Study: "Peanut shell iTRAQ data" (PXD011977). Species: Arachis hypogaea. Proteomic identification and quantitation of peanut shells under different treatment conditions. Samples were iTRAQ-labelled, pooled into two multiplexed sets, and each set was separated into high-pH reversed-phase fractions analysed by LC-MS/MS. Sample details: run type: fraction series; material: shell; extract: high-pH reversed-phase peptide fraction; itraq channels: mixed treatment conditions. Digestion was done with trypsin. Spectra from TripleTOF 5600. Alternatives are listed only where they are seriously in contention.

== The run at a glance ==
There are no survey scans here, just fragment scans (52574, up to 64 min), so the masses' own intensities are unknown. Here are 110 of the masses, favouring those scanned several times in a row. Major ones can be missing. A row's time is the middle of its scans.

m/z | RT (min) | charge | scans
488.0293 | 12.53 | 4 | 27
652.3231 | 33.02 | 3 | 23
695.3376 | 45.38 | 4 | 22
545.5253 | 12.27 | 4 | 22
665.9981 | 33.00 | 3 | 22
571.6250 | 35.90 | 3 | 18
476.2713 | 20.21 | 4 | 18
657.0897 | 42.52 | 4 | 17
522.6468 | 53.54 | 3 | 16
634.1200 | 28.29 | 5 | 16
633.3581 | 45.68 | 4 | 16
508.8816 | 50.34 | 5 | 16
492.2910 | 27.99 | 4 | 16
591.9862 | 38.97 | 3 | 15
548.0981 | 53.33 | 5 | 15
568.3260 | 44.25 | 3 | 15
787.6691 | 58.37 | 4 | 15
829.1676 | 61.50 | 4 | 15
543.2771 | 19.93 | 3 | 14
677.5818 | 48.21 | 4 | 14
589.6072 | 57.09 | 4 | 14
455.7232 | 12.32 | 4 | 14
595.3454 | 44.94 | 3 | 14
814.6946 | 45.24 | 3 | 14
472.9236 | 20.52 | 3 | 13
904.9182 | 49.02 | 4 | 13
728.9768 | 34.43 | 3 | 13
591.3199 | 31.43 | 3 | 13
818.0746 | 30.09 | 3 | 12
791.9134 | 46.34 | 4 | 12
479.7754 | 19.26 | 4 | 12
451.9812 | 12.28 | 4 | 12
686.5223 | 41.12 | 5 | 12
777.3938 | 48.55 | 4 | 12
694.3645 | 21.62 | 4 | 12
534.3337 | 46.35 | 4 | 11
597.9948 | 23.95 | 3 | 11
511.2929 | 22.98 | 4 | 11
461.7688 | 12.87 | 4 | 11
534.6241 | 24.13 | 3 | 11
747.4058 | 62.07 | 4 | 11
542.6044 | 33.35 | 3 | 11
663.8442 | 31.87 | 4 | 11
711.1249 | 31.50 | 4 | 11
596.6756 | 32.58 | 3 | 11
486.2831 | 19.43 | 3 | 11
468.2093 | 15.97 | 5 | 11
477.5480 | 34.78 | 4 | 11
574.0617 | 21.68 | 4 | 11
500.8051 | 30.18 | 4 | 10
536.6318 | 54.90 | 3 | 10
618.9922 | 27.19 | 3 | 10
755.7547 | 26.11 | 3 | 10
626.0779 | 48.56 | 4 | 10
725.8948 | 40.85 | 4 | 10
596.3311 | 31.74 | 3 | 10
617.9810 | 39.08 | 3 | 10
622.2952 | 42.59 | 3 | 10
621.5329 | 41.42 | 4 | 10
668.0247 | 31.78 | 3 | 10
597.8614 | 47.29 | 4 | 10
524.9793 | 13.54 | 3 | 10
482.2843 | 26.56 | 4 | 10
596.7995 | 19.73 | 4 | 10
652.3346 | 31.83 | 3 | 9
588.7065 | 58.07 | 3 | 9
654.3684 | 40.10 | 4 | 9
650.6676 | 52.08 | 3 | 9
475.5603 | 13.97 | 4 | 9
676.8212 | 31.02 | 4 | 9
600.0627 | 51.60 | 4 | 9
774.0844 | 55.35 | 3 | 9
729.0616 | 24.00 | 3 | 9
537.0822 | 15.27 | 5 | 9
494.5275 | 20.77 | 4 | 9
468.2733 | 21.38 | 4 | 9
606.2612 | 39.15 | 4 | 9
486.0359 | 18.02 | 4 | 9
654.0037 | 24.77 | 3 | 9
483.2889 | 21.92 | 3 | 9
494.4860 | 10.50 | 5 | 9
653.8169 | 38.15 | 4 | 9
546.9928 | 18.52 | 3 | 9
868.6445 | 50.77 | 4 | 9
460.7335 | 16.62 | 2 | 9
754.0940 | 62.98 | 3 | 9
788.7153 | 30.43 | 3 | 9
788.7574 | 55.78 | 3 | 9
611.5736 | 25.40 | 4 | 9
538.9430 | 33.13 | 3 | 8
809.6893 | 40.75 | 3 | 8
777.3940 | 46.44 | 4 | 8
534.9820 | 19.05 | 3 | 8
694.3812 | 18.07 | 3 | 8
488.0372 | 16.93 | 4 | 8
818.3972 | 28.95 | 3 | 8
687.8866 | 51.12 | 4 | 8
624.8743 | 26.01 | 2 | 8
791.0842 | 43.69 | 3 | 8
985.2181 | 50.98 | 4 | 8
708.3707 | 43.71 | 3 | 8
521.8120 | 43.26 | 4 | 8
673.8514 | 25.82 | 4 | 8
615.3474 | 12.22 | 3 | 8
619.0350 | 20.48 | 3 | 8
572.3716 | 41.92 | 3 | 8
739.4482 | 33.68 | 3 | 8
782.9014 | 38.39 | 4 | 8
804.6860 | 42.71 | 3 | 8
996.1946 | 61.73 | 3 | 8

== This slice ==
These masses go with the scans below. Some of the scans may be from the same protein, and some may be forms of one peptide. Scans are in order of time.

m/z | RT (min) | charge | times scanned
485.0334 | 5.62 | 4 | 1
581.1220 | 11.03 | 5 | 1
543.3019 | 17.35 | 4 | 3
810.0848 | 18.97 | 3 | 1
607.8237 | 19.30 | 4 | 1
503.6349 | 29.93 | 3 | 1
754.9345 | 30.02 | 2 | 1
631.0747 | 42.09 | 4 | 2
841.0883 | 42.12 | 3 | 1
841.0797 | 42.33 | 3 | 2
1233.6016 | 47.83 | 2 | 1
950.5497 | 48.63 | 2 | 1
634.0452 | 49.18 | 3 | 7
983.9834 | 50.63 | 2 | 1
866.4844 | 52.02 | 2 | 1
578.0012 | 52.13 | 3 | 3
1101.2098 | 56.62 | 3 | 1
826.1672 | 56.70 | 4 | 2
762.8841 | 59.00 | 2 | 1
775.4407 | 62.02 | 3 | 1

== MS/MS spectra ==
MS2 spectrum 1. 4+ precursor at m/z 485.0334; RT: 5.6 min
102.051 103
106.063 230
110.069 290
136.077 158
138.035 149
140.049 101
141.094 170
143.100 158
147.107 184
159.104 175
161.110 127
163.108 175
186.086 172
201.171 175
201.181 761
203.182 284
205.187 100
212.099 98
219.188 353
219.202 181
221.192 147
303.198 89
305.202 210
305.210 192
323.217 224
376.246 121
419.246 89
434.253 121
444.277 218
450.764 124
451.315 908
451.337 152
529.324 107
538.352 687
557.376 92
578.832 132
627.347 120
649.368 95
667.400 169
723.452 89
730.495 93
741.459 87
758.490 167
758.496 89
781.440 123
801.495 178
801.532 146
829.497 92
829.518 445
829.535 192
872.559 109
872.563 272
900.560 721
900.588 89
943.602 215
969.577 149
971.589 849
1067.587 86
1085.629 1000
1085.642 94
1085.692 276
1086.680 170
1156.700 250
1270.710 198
Ranking:
* [iTRAQ8plex]-RIPSAAANANESK[iTRAQ8plex] | almost certain
Source protein: peptidylprolyl isomerase (Ahy_A01g004005, A0A445EUW6)
Assignments: y1 451.32; y2 538.35; b2-17 557.38; b9^2 578.83; b10-17^2 627.35; y3 667.40; a4 730.50; b4-17 741.46; b4 758.49; y4 781.44; a5 801.53; b5 829.52; a6 872.56; b6 900.56; a7 943.60; b7 971.59; b8 1085.64; b10 1270.71

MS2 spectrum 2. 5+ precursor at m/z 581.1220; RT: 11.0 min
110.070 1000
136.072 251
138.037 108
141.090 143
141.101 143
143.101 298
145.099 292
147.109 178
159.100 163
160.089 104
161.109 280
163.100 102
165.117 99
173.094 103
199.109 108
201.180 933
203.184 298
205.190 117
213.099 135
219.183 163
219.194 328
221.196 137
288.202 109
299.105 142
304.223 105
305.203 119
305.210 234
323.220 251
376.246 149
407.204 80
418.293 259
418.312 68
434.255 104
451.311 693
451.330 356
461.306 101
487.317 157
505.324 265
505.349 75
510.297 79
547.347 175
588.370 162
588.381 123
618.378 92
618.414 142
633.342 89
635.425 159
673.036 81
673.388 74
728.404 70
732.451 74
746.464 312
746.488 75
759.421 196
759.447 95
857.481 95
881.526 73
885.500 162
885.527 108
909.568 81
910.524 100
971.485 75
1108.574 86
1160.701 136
Ranking:
* [iTRAQ8plex]-LSIQYHPDK[iTRAQ8plex]NPDPEAHK[iTRAQ8plex] | highly likely
Source protein: J domain-containing protein (Ahy_A03g013632, A0A445DVT5)
Assignments: imm. H 110.07; imm. Y 136.07; cleaved tag 305.21; b1 418.29; y5-18^2 434.26; y1 451.31; b2-18 487.32; b2 505.32; y2 588.38; b3 618.41; b12^3 673.04; b4 746.46; internal-PDK[iTRAQ8plex]N 759.42; y5 885.50

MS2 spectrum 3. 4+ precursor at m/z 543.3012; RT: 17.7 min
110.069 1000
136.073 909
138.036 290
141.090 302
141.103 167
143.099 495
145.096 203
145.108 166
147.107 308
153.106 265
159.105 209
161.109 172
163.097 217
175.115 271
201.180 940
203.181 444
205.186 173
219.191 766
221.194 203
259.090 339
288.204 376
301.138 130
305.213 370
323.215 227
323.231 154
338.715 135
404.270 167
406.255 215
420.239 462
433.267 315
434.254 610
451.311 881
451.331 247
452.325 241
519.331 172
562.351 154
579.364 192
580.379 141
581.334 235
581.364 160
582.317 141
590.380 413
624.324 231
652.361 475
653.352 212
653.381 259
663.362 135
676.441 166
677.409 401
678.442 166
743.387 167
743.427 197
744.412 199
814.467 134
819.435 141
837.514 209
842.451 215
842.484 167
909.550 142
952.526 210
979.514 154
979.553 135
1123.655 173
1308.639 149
Ranking:
* [iTRAQ8plex]-QYFVHVDDSVPQK[iTRAQ8plex] | almost certain
Source protein: ATP-dependent 6-phosphofructokinase (PFK, A0A445D399)
Assignments: imm. H 110.07; imm. Y 136.07; y3^2 338.72; b1 433.27; y1 451.31; y2-17 562.35; y2 579.36; y3 676.44; b3 743.39; a4 814.47; b4 842.48; b5 979.51; b8 1308.64

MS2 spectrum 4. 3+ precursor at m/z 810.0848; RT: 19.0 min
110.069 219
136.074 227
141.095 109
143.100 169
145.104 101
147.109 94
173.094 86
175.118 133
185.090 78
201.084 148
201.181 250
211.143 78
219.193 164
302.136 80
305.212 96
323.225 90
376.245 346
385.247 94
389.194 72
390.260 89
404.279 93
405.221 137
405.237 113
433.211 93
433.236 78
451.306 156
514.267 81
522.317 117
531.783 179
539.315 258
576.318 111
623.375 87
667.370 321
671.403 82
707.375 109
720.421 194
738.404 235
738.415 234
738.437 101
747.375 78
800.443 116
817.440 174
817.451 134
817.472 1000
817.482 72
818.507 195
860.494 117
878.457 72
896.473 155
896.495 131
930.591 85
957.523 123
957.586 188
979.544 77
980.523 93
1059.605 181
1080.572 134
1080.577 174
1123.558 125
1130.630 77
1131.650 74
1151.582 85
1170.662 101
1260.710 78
Ranking:
* [iTRAQ8plex]-AYQAASTTAEAELPPTHPIR | almost certain
Source protein: 14-3-3 domain-containing protein (Ahy_B03g061710, A0A444ZRX6)
Assignments: imm. H 110.07; imm. Y 136.07; y1 175.12; internal-LP 211.14; internal-TAE 302.14; cleaved tag 305.21; b1 376.25; y4 522.32; b2 539.32; y5 623.38; b3 667.37; y13-18^2 707.38; y6 720.42; b4 738.40; y7-17 800.44; y7 817.47; b6-18 878.46; b6 896.47; y9 1059.61; b8-18 1080.57; y10 1130.63; b9-18 1151.58

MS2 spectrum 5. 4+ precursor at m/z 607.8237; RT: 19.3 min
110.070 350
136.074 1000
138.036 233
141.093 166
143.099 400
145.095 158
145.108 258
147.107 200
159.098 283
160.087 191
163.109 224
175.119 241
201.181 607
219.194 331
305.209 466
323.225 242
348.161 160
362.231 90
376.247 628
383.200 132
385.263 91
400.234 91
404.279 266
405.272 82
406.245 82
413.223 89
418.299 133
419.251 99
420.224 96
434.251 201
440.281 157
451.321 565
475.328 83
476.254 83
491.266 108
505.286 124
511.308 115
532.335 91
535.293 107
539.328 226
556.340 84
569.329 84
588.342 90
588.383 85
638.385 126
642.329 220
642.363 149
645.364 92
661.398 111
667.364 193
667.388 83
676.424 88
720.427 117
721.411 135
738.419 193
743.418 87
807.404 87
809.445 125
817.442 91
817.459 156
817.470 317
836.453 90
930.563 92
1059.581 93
The same neutral mass as scan 4, at another charge and at about the same time. The peaks in common include that scan's b1, b3, b4, y1, y6, y7 and y9.
Ranking:
* [iTRAQ8plex]-AYQAASTTAEAELPPTHPIR | almost certain
Source protein: 14-3-3 domain-containing protein (Ahy_B03g061710, A0A444ZRX6)
Assignments: imm. H 110.07; imm. Y 136.07; y1 175.12; b1 376.25; y3 385.26; y7-18^2 400.23; y4-17 505.29; a2 511.31; b3 667.36; y6 720.43; b4 738.42; b5 809.45; y7 817.47; y8 930.56; y9 1059.58

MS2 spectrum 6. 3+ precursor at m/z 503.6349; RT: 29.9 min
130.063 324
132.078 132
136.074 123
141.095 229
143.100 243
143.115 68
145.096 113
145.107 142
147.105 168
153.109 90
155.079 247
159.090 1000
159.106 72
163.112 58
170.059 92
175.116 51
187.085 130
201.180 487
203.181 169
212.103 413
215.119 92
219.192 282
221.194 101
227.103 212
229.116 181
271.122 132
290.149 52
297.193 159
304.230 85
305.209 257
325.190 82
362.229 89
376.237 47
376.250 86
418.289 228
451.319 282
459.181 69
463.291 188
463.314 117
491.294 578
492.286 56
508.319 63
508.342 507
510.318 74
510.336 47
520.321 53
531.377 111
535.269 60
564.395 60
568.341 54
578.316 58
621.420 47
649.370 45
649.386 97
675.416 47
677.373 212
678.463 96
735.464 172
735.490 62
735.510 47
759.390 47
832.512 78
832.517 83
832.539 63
Ranking:
* [iTRAQ8plex]-WWPGGLGK[iTRAQ8plex] | almost certain
Source protein: Acyl-coenzyme A oxidase (Ahy_A01g002915, A0A445ES50)
Assignments: imm. W 159.09; internal-PGG 212.10; internal-PGGL 325.19; y1 451.32; a1 463.29; b1 491.29; y2 508.34; y3 621.42; a2 649.37; b2 677.37; y5 735.46; y6 832.52

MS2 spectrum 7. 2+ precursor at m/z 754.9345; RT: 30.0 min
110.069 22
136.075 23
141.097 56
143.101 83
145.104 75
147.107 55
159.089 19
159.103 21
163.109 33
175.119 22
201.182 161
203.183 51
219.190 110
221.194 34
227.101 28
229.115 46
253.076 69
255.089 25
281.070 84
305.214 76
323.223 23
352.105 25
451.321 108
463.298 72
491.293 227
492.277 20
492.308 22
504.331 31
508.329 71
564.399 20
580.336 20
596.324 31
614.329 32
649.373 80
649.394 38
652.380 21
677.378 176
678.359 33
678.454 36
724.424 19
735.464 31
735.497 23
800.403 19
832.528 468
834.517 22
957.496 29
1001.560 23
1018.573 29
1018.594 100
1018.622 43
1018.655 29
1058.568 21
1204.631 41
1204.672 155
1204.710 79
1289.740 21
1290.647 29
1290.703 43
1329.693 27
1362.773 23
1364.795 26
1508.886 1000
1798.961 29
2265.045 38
The same neutral mass as scan 6, in a different charge state and at about the same time. Shared peaks include that scan's b1, b2, y1, y5 and y6.
Ranking:
* [iTRAQ8plex]-WWPGGLGK[iTRAQ8plex] | almost certain
Source protein: Acyl-coenzyme A oxidase (Ahy_A01g002915, A0A445ES50)
Assignments: imm. W 159.09; cleaved tag 305.21; y1 451.32; a1 463.30; b1 491.29; a2 649.37; b2 677.38; y4 678.45; y5 735.46; y6 832.53; b6 1001.56; y7 1018.59; b7 1058.57; precursor 1508.89

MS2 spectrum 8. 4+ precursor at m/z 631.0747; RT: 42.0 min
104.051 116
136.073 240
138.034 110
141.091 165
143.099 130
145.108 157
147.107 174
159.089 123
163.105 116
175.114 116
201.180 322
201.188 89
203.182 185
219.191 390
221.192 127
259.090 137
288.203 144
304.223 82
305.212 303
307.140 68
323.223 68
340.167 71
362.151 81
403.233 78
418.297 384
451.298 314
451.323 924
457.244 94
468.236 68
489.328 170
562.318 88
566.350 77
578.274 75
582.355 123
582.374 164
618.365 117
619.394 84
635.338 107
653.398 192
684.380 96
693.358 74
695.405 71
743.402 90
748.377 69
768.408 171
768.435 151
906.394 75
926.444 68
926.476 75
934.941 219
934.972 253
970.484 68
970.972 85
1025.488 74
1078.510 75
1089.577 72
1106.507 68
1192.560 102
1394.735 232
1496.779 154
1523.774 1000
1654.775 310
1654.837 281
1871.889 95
Ranking:
* [iTRAQ8plex]-LAEQAERYEEMVDAMK[iTRAQ8plex] | almost certain
Source protein: 14-3-3 domain-containing protein (Ahy_B03g061710, A0A444ZRX6)
Assignments: imm. M 104.05; imm. Y 136.07; cleaved tag 305.21; b1 418.30; y1 451.32; b2 489.33; y2 582.36; b3 618.37; y3 653.40; y4 768.44; b13-17^2 926.44; b13^2 934.94; b14^2 970.48; b9 1394.74; b10 1523.77; b11 1654.78

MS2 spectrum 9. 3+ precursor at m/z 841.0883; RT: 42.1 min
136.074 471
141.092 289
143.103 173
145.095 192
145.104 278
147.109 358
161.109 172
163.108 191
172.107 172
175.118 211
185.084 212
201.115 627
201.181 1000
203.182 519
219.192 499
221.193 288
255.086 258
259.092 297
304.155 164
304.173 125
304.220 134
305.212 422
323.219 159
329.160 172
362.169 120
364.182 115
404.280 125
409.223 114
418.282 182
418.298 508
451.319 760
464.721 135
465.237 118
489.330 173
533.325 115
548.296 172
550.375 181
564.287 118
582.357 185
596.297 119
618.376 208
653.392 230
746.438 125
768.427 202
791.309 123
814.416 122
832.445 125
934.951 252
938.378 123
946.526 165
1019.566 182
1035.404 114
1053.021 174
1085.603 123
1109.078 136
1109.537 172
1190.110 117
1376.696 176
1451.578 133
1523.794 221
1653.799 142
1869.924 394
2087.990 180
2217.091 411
The same neutral mass as scan 8, in a different charge state and at about the same time. Recurring here: that scan's b2, b3, b10, b13^2, y1, y2, y3 and y4.
Ranking:
* [iTRAQ8plex]-LAEQAERYEEMVDAMK[iTRAQ8plex] | almost certain
Source protein: 14-3-3 domain-containing protein (Ahy_B03g061710, A0A444ZRX6)
Assignments: imm. Y 136.07; cleaved tag 305.21; b1 418.30; y1 451.32; b2 489.33; y7^2 564.29; y2 582.36; b3 618.38; y3 653.39; b4 746.44; y4 768.43; b13^2 934.95; b6 946.53; b7-17 1085.60; b9-18 1376.70; b10 1523.79

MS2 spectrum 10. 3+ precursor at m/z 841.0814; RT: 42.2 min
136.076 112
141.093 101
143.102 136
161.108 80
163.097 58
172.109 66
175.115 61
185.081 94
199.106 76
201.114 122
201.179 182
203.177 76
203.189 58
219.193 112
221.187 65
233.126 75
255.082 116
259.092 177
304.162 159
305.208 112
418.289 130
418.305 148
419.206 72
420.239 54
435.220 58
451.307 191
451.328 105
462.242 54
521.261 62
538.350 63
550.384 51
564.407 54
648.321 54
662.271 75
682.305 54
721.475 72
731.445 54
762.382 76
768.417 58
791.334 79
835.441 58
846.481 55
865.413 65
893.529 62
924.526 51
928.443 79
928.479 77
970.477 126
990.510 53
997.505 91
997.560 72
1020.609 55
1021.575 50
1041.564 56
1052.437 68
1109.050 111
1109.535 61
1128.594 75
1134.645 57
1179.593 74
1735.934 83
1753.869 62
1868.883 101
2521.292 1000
The same precursor as scan 9 and at about the same time. The peaks in common include that scan's b1, y1 and y4.
Ranking:
* [iTRAQ8plex]-LAEQAERYEEMVDAMK[iTRAQ8plex] | highly likely
Source protein: 14-3-3 domain-containing protein (Ahy_B03g061710, A0A444ZRX6)
Assignments: imm. Y 136.08; cleaved tag 305.21; b1 418.29; y1 451.31; b10^2 762.38; y4 768.42; b14^2 970.48; y7-18 1109.54; b12 1753.87; b13 1868.88

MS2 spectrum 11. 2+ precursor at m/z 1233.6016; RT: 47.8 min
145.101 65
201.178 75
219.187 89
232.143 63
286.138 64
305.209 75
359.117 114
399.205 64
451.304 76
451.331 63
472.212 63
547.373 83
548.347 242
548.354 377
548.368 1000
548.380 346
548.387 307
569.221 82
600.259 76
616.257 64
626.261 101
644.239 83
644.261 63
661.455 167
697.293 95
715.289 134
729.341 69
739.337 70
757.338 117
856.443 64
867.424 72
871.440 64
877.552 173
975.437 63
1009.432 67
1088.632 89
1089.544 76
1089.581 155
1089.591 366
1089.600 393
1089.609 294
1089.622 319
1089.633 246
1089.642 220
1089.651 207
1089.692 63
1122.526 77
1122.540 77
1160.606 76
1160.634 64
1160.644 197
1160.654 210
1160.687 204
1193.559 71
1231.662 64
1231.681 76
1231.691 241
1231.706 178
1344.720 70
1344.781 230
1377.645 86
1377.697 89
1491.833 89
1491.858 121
Ranking: none found

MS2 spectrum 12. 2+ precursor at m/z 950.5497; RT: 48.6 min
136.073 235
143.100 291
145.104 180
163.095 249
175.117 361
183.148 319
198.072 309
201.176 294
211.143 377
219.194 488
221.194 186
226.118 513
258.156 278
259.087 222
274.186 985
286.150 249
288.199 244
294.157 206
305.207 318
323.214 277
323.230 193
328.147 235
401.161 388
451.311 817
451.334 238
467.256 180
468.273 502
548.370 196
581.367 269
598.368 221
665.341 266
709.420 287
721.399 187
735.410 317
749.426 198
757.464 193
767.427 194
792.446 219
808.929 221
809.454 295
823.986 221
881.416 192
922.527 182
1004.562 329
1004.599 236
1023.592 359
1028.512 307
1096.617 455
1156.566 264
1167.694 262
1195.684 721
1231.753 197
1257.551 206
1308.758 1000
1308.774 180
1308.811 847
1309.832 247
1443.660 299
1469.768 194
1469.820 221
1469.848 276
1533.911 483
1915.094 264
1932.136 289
Ranking:
* [iTRAQ8plex]-YIQQLLSVAEK[iTRAQ8plex] | highly likely
Source protein: protein disulfide-isomerase (Ahy_B07g088217, A0A444YDZ8)
Assignments: imm. Y 136.07; y1 451.31; b1 468.27; b2 581.37; b3 709.42; b8-18 1231.75

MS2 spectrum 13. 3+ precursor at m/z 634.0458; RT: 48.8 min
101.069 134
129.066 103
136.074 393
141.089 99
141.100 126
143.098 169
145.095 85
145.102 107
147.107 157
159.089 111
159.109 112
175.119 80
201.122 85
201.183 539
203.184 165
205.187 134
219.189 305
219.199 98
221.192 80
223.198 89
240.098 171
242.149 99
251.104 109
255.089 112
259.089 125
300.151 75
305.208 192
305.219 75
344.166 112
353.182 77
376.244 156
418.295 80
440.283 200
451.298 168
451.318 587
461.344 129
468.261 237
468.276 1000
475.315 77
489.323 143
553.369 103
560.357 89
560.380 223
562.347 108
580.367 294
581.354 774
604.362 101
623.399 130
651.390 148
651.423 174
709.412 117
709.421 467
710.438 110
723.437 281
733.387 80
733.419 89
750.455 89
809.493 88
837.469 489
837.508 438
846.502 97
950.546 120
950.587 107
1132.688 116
Same neutral mass as scan 12, at another charge and at about the same time. The peaks in common include that scan's b1, b2, b3 and y1.
Ranking:
* [iTRAQ8plex]-YIQQLLSVAEK[iTRAQ8plex] | almost certain
Source protein: protein disulfide-isomerase (Ahy_B07g088217, A0A444YDZ8)
Assignments: imm. Q 101.07; imm. Y 136.07; internal-LS 201.12; internal-IQ 242.15; a1 440.28; y1 451.32; b1 468.28; a2 553.37; y2-18 562.35; y2 580.37; b2 581.35; y3 651.39; b3 709.42; y4 750.46; b4 837.47; y5 837.51; b5 950.55; y6 950.59; b7-18 1132.69

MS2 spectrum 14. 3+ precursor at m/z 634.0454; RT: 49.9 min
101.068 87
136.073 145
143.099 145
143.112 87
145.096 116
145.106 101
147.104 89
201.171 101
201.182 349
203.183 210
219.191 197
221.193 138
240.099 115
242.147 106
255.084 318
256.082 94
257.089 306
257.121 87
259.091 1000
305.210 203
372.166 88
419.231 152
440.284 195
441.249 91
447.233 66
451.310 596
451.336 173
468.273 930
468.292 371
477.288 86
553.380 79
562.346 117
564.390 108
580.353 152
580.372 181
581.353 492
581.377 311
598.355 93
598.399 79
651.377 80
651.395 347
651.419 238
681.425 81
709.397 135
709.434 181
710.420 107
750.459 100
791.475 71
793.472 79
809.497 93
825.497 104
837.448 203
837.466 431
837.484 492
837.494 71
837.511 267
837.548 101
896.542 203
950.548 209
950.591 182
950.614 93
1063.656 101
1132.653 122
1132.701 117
Same precursor as scan 13. Shared peaks include that scan's b4, b5, y1, y2, y3, y4, y5 and y6.
Ranking:
* [iTRAQ8plex]-YIQQLLSVAEK[iTRAQ8plex] | almost certain
Source protein: protein disulfide-isomerase (Ahy_B07g088217, A0A444YDZ8)
Assignments: imm. Y 136.07; cleaved tag 305.21; a1 440.28; y1 451.31; b1 468.27; y2-18 562.35; y2 580.35; b2 581.35; y9-18^2 651.38; y3 651.40; a3 681.43; y4 750.46; b4 837.48; y5 837.49; b5 950.55; y6 950.59; b6 1063.66; b7-18 1132.65

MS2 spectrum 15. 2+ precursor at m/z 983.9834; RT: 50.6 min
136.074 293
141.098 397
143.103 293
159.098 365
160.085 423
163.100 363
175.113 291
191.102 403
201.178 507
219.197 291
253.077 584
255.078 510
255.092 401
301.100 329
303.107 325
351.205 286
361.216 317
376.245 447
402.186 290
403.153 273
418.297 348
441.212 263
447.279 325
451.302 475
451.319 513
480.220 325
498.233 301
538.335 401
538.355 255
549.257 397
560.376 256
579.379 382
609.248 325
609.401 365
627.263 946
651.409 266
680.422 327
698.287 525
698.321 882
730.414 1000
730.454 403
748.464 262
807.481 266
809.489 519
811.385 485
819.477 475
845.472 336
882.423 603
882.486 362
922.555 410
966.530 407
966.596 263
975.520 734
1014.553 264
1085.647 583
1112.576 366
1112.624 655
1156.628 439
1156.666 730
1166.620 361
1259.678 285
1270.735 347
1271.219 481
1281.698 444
Ranking: none found

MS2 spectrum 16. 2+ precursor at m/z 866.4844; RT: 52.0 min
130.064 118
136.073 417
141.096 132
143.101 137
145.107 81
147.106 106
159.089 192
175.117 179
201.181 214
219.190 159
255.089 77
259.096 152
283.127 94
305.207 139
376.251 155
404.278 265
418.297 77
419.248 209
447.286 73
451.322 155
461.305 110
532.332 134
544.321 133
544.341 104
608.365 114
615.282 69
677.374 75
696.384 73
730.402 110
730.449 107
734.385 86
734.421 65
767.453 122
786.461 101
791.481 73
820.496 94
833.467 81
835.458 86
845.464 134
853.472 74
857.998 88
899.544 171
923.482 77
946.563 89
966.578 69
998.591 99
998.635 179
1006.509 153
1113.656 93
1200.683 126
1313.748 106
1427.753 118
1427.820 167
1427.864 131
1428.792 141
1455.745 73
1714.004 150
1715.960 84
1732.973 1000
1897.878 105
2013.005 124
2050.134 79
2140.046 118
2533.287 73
Ranking:
* [iTRAQ8plex]-NLSDVLLEAIANR | almost certain
Source protein: Peroxisomal adenine nucleotide carrier (Ahy_B05g077692, A0A444Z5A2)
Assignments: y1 175.12; b1 419.25; b2 532.33; y5 544.32; b4 734.39; y7 786.46; b5 833.47; precursor-17^2 858.00; y8 899.54; b6 946.56; y9 998.59; y12 1313.75

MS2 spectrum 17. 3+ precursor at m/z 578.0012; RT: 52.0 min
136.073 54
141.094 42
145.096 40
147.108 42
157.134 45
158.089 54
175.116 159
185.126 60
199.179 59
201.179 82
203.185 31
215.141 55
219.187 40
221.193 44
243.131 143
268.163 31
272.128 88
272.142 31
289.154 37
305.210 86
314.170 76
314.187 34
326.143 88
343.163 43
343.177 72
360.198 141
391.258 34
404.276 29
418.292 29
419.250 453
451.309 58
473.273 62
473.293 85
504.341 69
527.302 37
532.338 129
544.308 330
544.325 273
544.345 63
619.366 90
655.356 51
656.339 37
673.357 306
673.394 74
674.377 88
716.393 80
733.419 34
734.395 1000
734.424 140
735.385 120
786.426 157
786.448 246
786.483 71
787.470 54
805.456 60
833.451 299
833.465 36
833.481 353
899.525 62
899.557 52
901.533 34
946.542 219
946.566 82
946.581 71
The same neutral mass as scan 16, in a different charge state and at about the same time. Shared peaks include that scan's b2, b4, b5, b6, y1, y5, y7 and y8.
Ranking:
* [iTRAQ8plex]-NLSDVLLEAIANR | almost certain
Source protein: Peroxisomal adenine nucleotide carrier (Ahy_B05g077692, A0A444Z5A2)
Assignments: internal-AI-28 157.13; y1-17 158.09; y1 175.12; internal-AI 185.13; internal-LE 243.13; y2-17 272.13; cleaved tag 305.21; internal-LEA 314.17; y3-17 343.18; y3 360.20; a1 391.26; b1 419.25; y4 473.27; a2 504.34; y5-17 527.30; b2 532.34; y5 544.33; b3 619.37; y6-18 655.36; y6-17 656.34; y6 673.36; b4-18 716.39; b4 734.40; y7 786.45; b5 833.47; y8 899.53; b6 946.54

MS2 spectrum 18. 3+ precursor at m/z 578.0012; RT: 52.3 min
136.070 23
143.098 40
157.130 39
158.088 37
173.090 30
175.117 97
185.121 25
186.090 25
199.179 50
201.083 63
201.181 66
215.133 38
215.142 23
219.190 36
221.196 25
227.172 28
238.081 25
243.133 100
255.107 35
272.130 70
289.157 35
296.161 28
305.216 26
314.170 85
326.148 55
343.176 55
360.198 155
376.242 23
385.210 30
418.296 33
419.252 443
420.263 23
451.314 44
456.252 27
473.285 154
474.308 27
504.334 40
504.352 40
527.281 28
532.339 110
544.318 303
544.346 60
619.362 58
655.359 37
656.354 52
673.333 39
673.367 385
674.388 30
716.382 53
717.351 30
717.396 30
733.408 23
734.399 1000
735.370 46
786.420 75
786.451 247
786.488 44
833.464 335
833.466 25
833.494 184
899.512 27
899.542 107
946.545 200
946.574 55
The same precursor as scan 17 and at about the same time. Shared peaks include scan 17's b5, b6, y1, y3, y5, y6, y7 and y8.
Ranking:
* [iTRAQ8plex]-NLSDVLLEAIANR | almost certain
Source protein: Peroxisomal adenine nucleotide carrier (Ahy_B05g077692, A0A444Z5A2)
Assignments: y1 175.12; internal-LE 243.13; y2-17 272.13; y2 289.16; internal-LEA-18 296.16; internal-LEA 314.17; y3-17 343.18; y3 360.20; y7-17^2 385.21; b1 419.25; y4-17 456.25; y4 473.29; a2 504.35; b2 532.34; y5 544.32; b3 619.36; y6-18 655.36; y6 673.37; b4-18 716.38; b4 734.40; y7 786.45; b5 833.47; y8 899.54; b6 946.55

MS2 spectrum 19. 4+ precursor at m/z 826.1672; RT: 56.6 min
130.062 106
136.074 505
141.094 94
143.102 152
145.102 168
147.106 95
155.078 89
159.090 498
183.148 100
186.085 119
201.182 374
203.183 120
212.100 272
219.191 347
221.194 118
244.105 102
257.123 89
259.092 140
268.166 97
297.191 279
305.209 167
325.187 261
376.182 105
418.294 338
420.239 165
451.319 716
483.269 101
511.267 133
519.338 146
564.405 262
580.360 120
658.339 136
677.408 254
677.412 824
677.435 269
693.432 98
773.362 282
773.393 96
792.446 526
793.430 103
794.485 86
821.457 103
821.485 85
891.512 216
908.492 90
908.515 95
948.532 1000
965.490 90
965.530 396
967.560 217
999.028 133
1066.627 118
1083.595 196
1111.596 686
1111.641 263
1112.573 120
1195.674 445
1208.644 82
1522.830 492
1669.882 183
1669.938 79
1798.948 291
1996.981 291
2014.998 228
Ranking:
* [iTRAQ8plex]-LTGTDVGYPGGLWFDPLGWGSGSPEK[iTRAQ8plex] | almost certain
Source protein: Chlorophyll a-b binding protein, chloroplastic (Ahy_B02g057742, A0A445ACP9)
Assignments: imm. Y 136.07; imm. W 159.09; internal-PLG 268.17; internal-PGGL 325.19; b1 418.29; y1 451.32; y7^2 483.27; internal-PGGLW 511.27; b2 519.34; y2 580.36; internal-PGGLWF 658.34; b4 677.41; b5 792.45; y5 821.46; b6 891.51; y6 908.49; b7 948.53; y7 965.53; a8 1083.60; b8 1111.60; b9 1208.64

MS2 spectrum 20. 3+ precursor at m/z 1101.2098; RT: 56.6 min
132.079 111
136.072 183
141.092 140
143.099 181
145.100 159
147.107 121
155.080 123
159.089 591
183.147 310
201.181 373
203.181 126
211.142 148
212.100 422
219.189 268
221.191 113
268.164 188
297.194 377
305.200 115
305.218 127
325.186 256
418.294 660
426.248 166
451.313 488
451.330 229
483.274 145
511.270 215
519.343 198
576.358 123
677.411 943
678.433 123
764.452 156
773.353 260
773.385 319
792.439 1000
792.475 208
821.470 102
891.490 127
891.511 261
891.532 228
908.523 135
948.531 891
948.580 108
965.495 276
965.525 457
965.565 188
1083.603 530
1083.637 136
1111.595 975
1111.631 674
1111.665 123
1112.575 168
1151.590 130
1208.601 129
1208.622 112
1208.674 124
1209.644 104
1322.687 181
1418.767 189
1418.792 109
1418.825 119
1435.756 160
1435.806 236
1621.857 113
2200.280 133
The same neutral mass as scan 19, in a different charge state and at about the same time. Recurring here: that scan's b4, b5, b6, b7, b8, y1, y5 and y7.
Ranking:
* [iTRAQ8plex]-LTGTDVGYPGGLWFDPLGWGSGSPEK[iTRAQ8plex] | almost certain
Source protein: Chlorophyll a-b binding protein, chloroplastic (Ahy_B02g057742, A0A445ACP9)
Assignments: internal-PG 155.08; internal-PL-28 183.15; internal-PL 211.14; internal-PLG 268.16; internal-PGGL 325.19; b1 418.29; y1 451.31; b2 519.34; b3 576.36; b4 677.41; y4 764.45; b5 792.44; y5 821.47; y6-17 891.49; b6 891.51; b7 948.53; y7 965.53; a8 1083.60; b8 1111.60; y8 1151.59; y9 1208.62; b11 1322.69; y11 1418.77; b12 1435.76; b13 1621.86

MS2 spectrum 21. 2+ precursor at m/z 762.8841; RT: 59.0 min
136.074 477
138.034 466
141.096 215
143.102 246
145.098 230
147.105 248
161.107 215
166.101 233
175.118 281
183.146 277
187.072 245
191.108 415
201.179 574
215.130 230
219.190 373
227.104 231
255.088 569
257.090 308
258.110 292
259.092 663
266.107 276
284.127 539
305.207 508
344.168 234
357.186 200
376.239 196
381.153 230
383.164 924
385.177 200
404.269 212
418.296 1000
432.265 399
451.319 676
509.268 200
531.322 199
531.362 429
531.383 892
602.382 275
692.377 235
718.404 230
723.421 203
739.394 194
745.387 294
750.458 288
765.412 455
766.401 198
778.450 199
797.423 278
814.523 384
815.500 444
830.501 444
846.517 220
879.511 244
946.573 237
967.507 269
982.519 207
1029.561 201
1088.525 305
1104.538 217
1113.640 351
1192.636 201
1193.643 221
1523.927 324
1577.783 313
Ranking: no peptide assigned

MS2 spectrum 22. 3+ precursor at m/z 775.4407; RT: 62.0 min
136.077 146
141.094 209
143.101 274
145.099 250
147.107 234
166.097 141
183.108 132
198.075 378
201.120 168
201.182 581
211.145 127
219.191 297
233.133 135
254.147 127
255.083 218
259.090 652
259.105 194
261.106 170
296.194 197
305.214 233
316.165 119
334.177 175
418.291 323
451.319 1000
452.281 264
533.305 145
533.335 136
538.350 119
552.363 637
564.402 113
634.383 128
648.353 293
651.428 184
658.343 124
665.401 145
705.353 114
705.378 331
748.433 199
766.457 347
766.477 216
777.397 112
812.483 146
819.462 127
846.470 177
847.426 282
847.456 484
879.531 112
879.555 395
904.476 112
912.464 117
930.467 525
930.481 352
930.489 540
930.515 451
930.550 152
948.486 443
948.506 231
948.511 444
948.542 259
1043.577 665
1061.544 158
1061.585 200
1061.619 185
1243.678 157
Ranking:
* [iTRAQ8plex]-LDDGAATILSAILDVTK[iTRAQ8plex] | almost certain
Source protein: DNA-directed RNA polymerase III subunit RPC3 (Ahy_A09g043412, A0A445BI63)
Assignments: cleaved tag 305.21; b1 418.29; y1 451.32; y2 552.36; b3 648.35; y3 651.43; b4 705.38; y4 766.46; b6 847.46; y5 879.56; b7-18 930.48; b7 948.49; b8-18 1043.58; b8 1061.59; b10-18 1243.68

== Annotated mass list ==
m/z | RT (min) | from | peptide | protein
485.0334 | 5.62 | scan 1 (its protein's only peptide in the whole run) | [iTRAQ8plex]-RIPSAAANANESK[iTRAQ8plex] | peptidylprolyl isomerase (A0A445EUW6) (rests on one peptide)
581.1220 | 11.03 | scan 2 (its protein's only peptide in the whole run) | [iTRAQ8plex]-LSIQYHPDK[iTRAQ8plex]NPDPEAHK[iTRAQ8plex] | J domain-containing protein (A0A445DVT5) (rests on one peptide)
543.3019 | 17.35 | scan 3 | [iTRAQ8plex]-QYFVHVDDSVPQK[iTRAQ8plex] | PFK
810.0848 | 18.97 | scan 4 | [iTRAQ8plex]-AYQAASTTAEAELPPTHPIR | 14-3-3 domain-containing protein (A0A444ZRX6)
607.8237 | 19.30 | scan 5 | [iTRAQ8plex]-AYQAASTTAEAELPPTHPIR | 14-3-3 domain-containing protein (A0A444ZRX6)
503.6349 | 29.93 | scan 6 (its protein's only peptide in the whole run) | [iTRAQ8plex]-WWPGGLGK[iTRAQ8plex] | Acyl-coenzyme A oxidase (A0A445ES50) (rests on one peptide)
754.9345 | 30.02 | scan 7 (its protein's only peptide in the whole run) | [iTRAQ8plex]-WWPGGLGK[iTRAQ8plex] | Acyl-coenzyme A oxidase (A0A445ES50) (rests on one peptide)
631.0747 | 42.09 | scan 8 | [iTRAQ8plex]-LAEQAERYEEMVDAMK[iTRAQ8plex] | 14-3-3 domain-containing protein (A0A444ZRX6)
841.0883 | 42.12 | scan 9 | [iTRAQ8plex]-LAEQAERYEEMVDAMK[iTRAQ8plex] | 14-3-3 domain-containing protein (A0A444ZRX6)
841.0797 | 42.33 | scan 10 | [iTRAQ8plex]-LAEQAERYEEMVDAMK[iTRAQ8plex] | 14-3-3 domain-containing protein (A0A444ZRX6)
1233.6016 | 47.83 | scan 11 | unknown | -
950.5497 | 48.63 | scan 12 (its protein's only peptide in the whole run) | [iTRAQ8plex]-YIQQLLSVAEK[iTRAQ8plex] | protein disulfide-isomerase (A0A444YDZ8) (rests on one peptide)
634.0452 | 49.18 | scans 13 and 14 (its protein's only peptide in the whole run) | [iTRAQ8plex]-YIQQLLSVAEK[iTRAQ8plex] | protein disulfide-isomerase (A0A444YDZ8) (rests on one peptide)
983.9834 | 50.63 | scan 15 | unknown | -
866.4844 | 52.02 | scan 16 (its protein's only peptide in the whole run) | [iTRAQ8plex]-NLSDVLLEAIANR | Peroxisomal adenine nucleotide carrier (A0A444Z5A2) (rests on one peptide)
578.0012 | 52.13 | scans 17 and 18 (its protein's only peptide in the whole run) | [iTRAQ8plex]-NLSDVLLEAIANR | Peroxisomal adenine nucleotide carrier (A0A444Z5A2) (rests on one peptide)
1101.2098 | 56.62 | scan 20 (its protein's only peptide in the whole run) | [iTRAQ8plex]-LTGTDVGYPGGLWFDPLGWGSGSPEK[iTRAQ8plex] | Chlorophyll a-b binding protein, chloroplastic (A0A445ACP9) (rests on one peptide)
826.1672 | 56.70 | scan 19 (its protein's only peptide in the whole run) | [iTRAQ8plex]-LTGTDVGYPGGLWFDPLGWGSGSPEK[iTRAQ8plex] | Chlorophyll a-b binding protein, chloroplastic (A0A445ACP9) (rests on one peptide)
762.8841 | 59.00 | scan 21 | unknown | -
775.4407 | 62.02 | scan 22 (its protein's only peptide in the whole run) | [iTRAQ8plex]-LDDGAATILSAILDVTK[iTRAQ8plex] | DNA-directed RNA polymerase III subunit RPC3 (A0A445BI63) (rests on one peptide)

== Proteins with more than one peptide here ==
- Scans 4, 5, 8, 9 and 10: 2 peptides of 14-3-3 domain-containing protein (Ahy_B03g061710, A0A444ZRX6). These scans cover residues 17-32 and 155-174 of its 259 residues.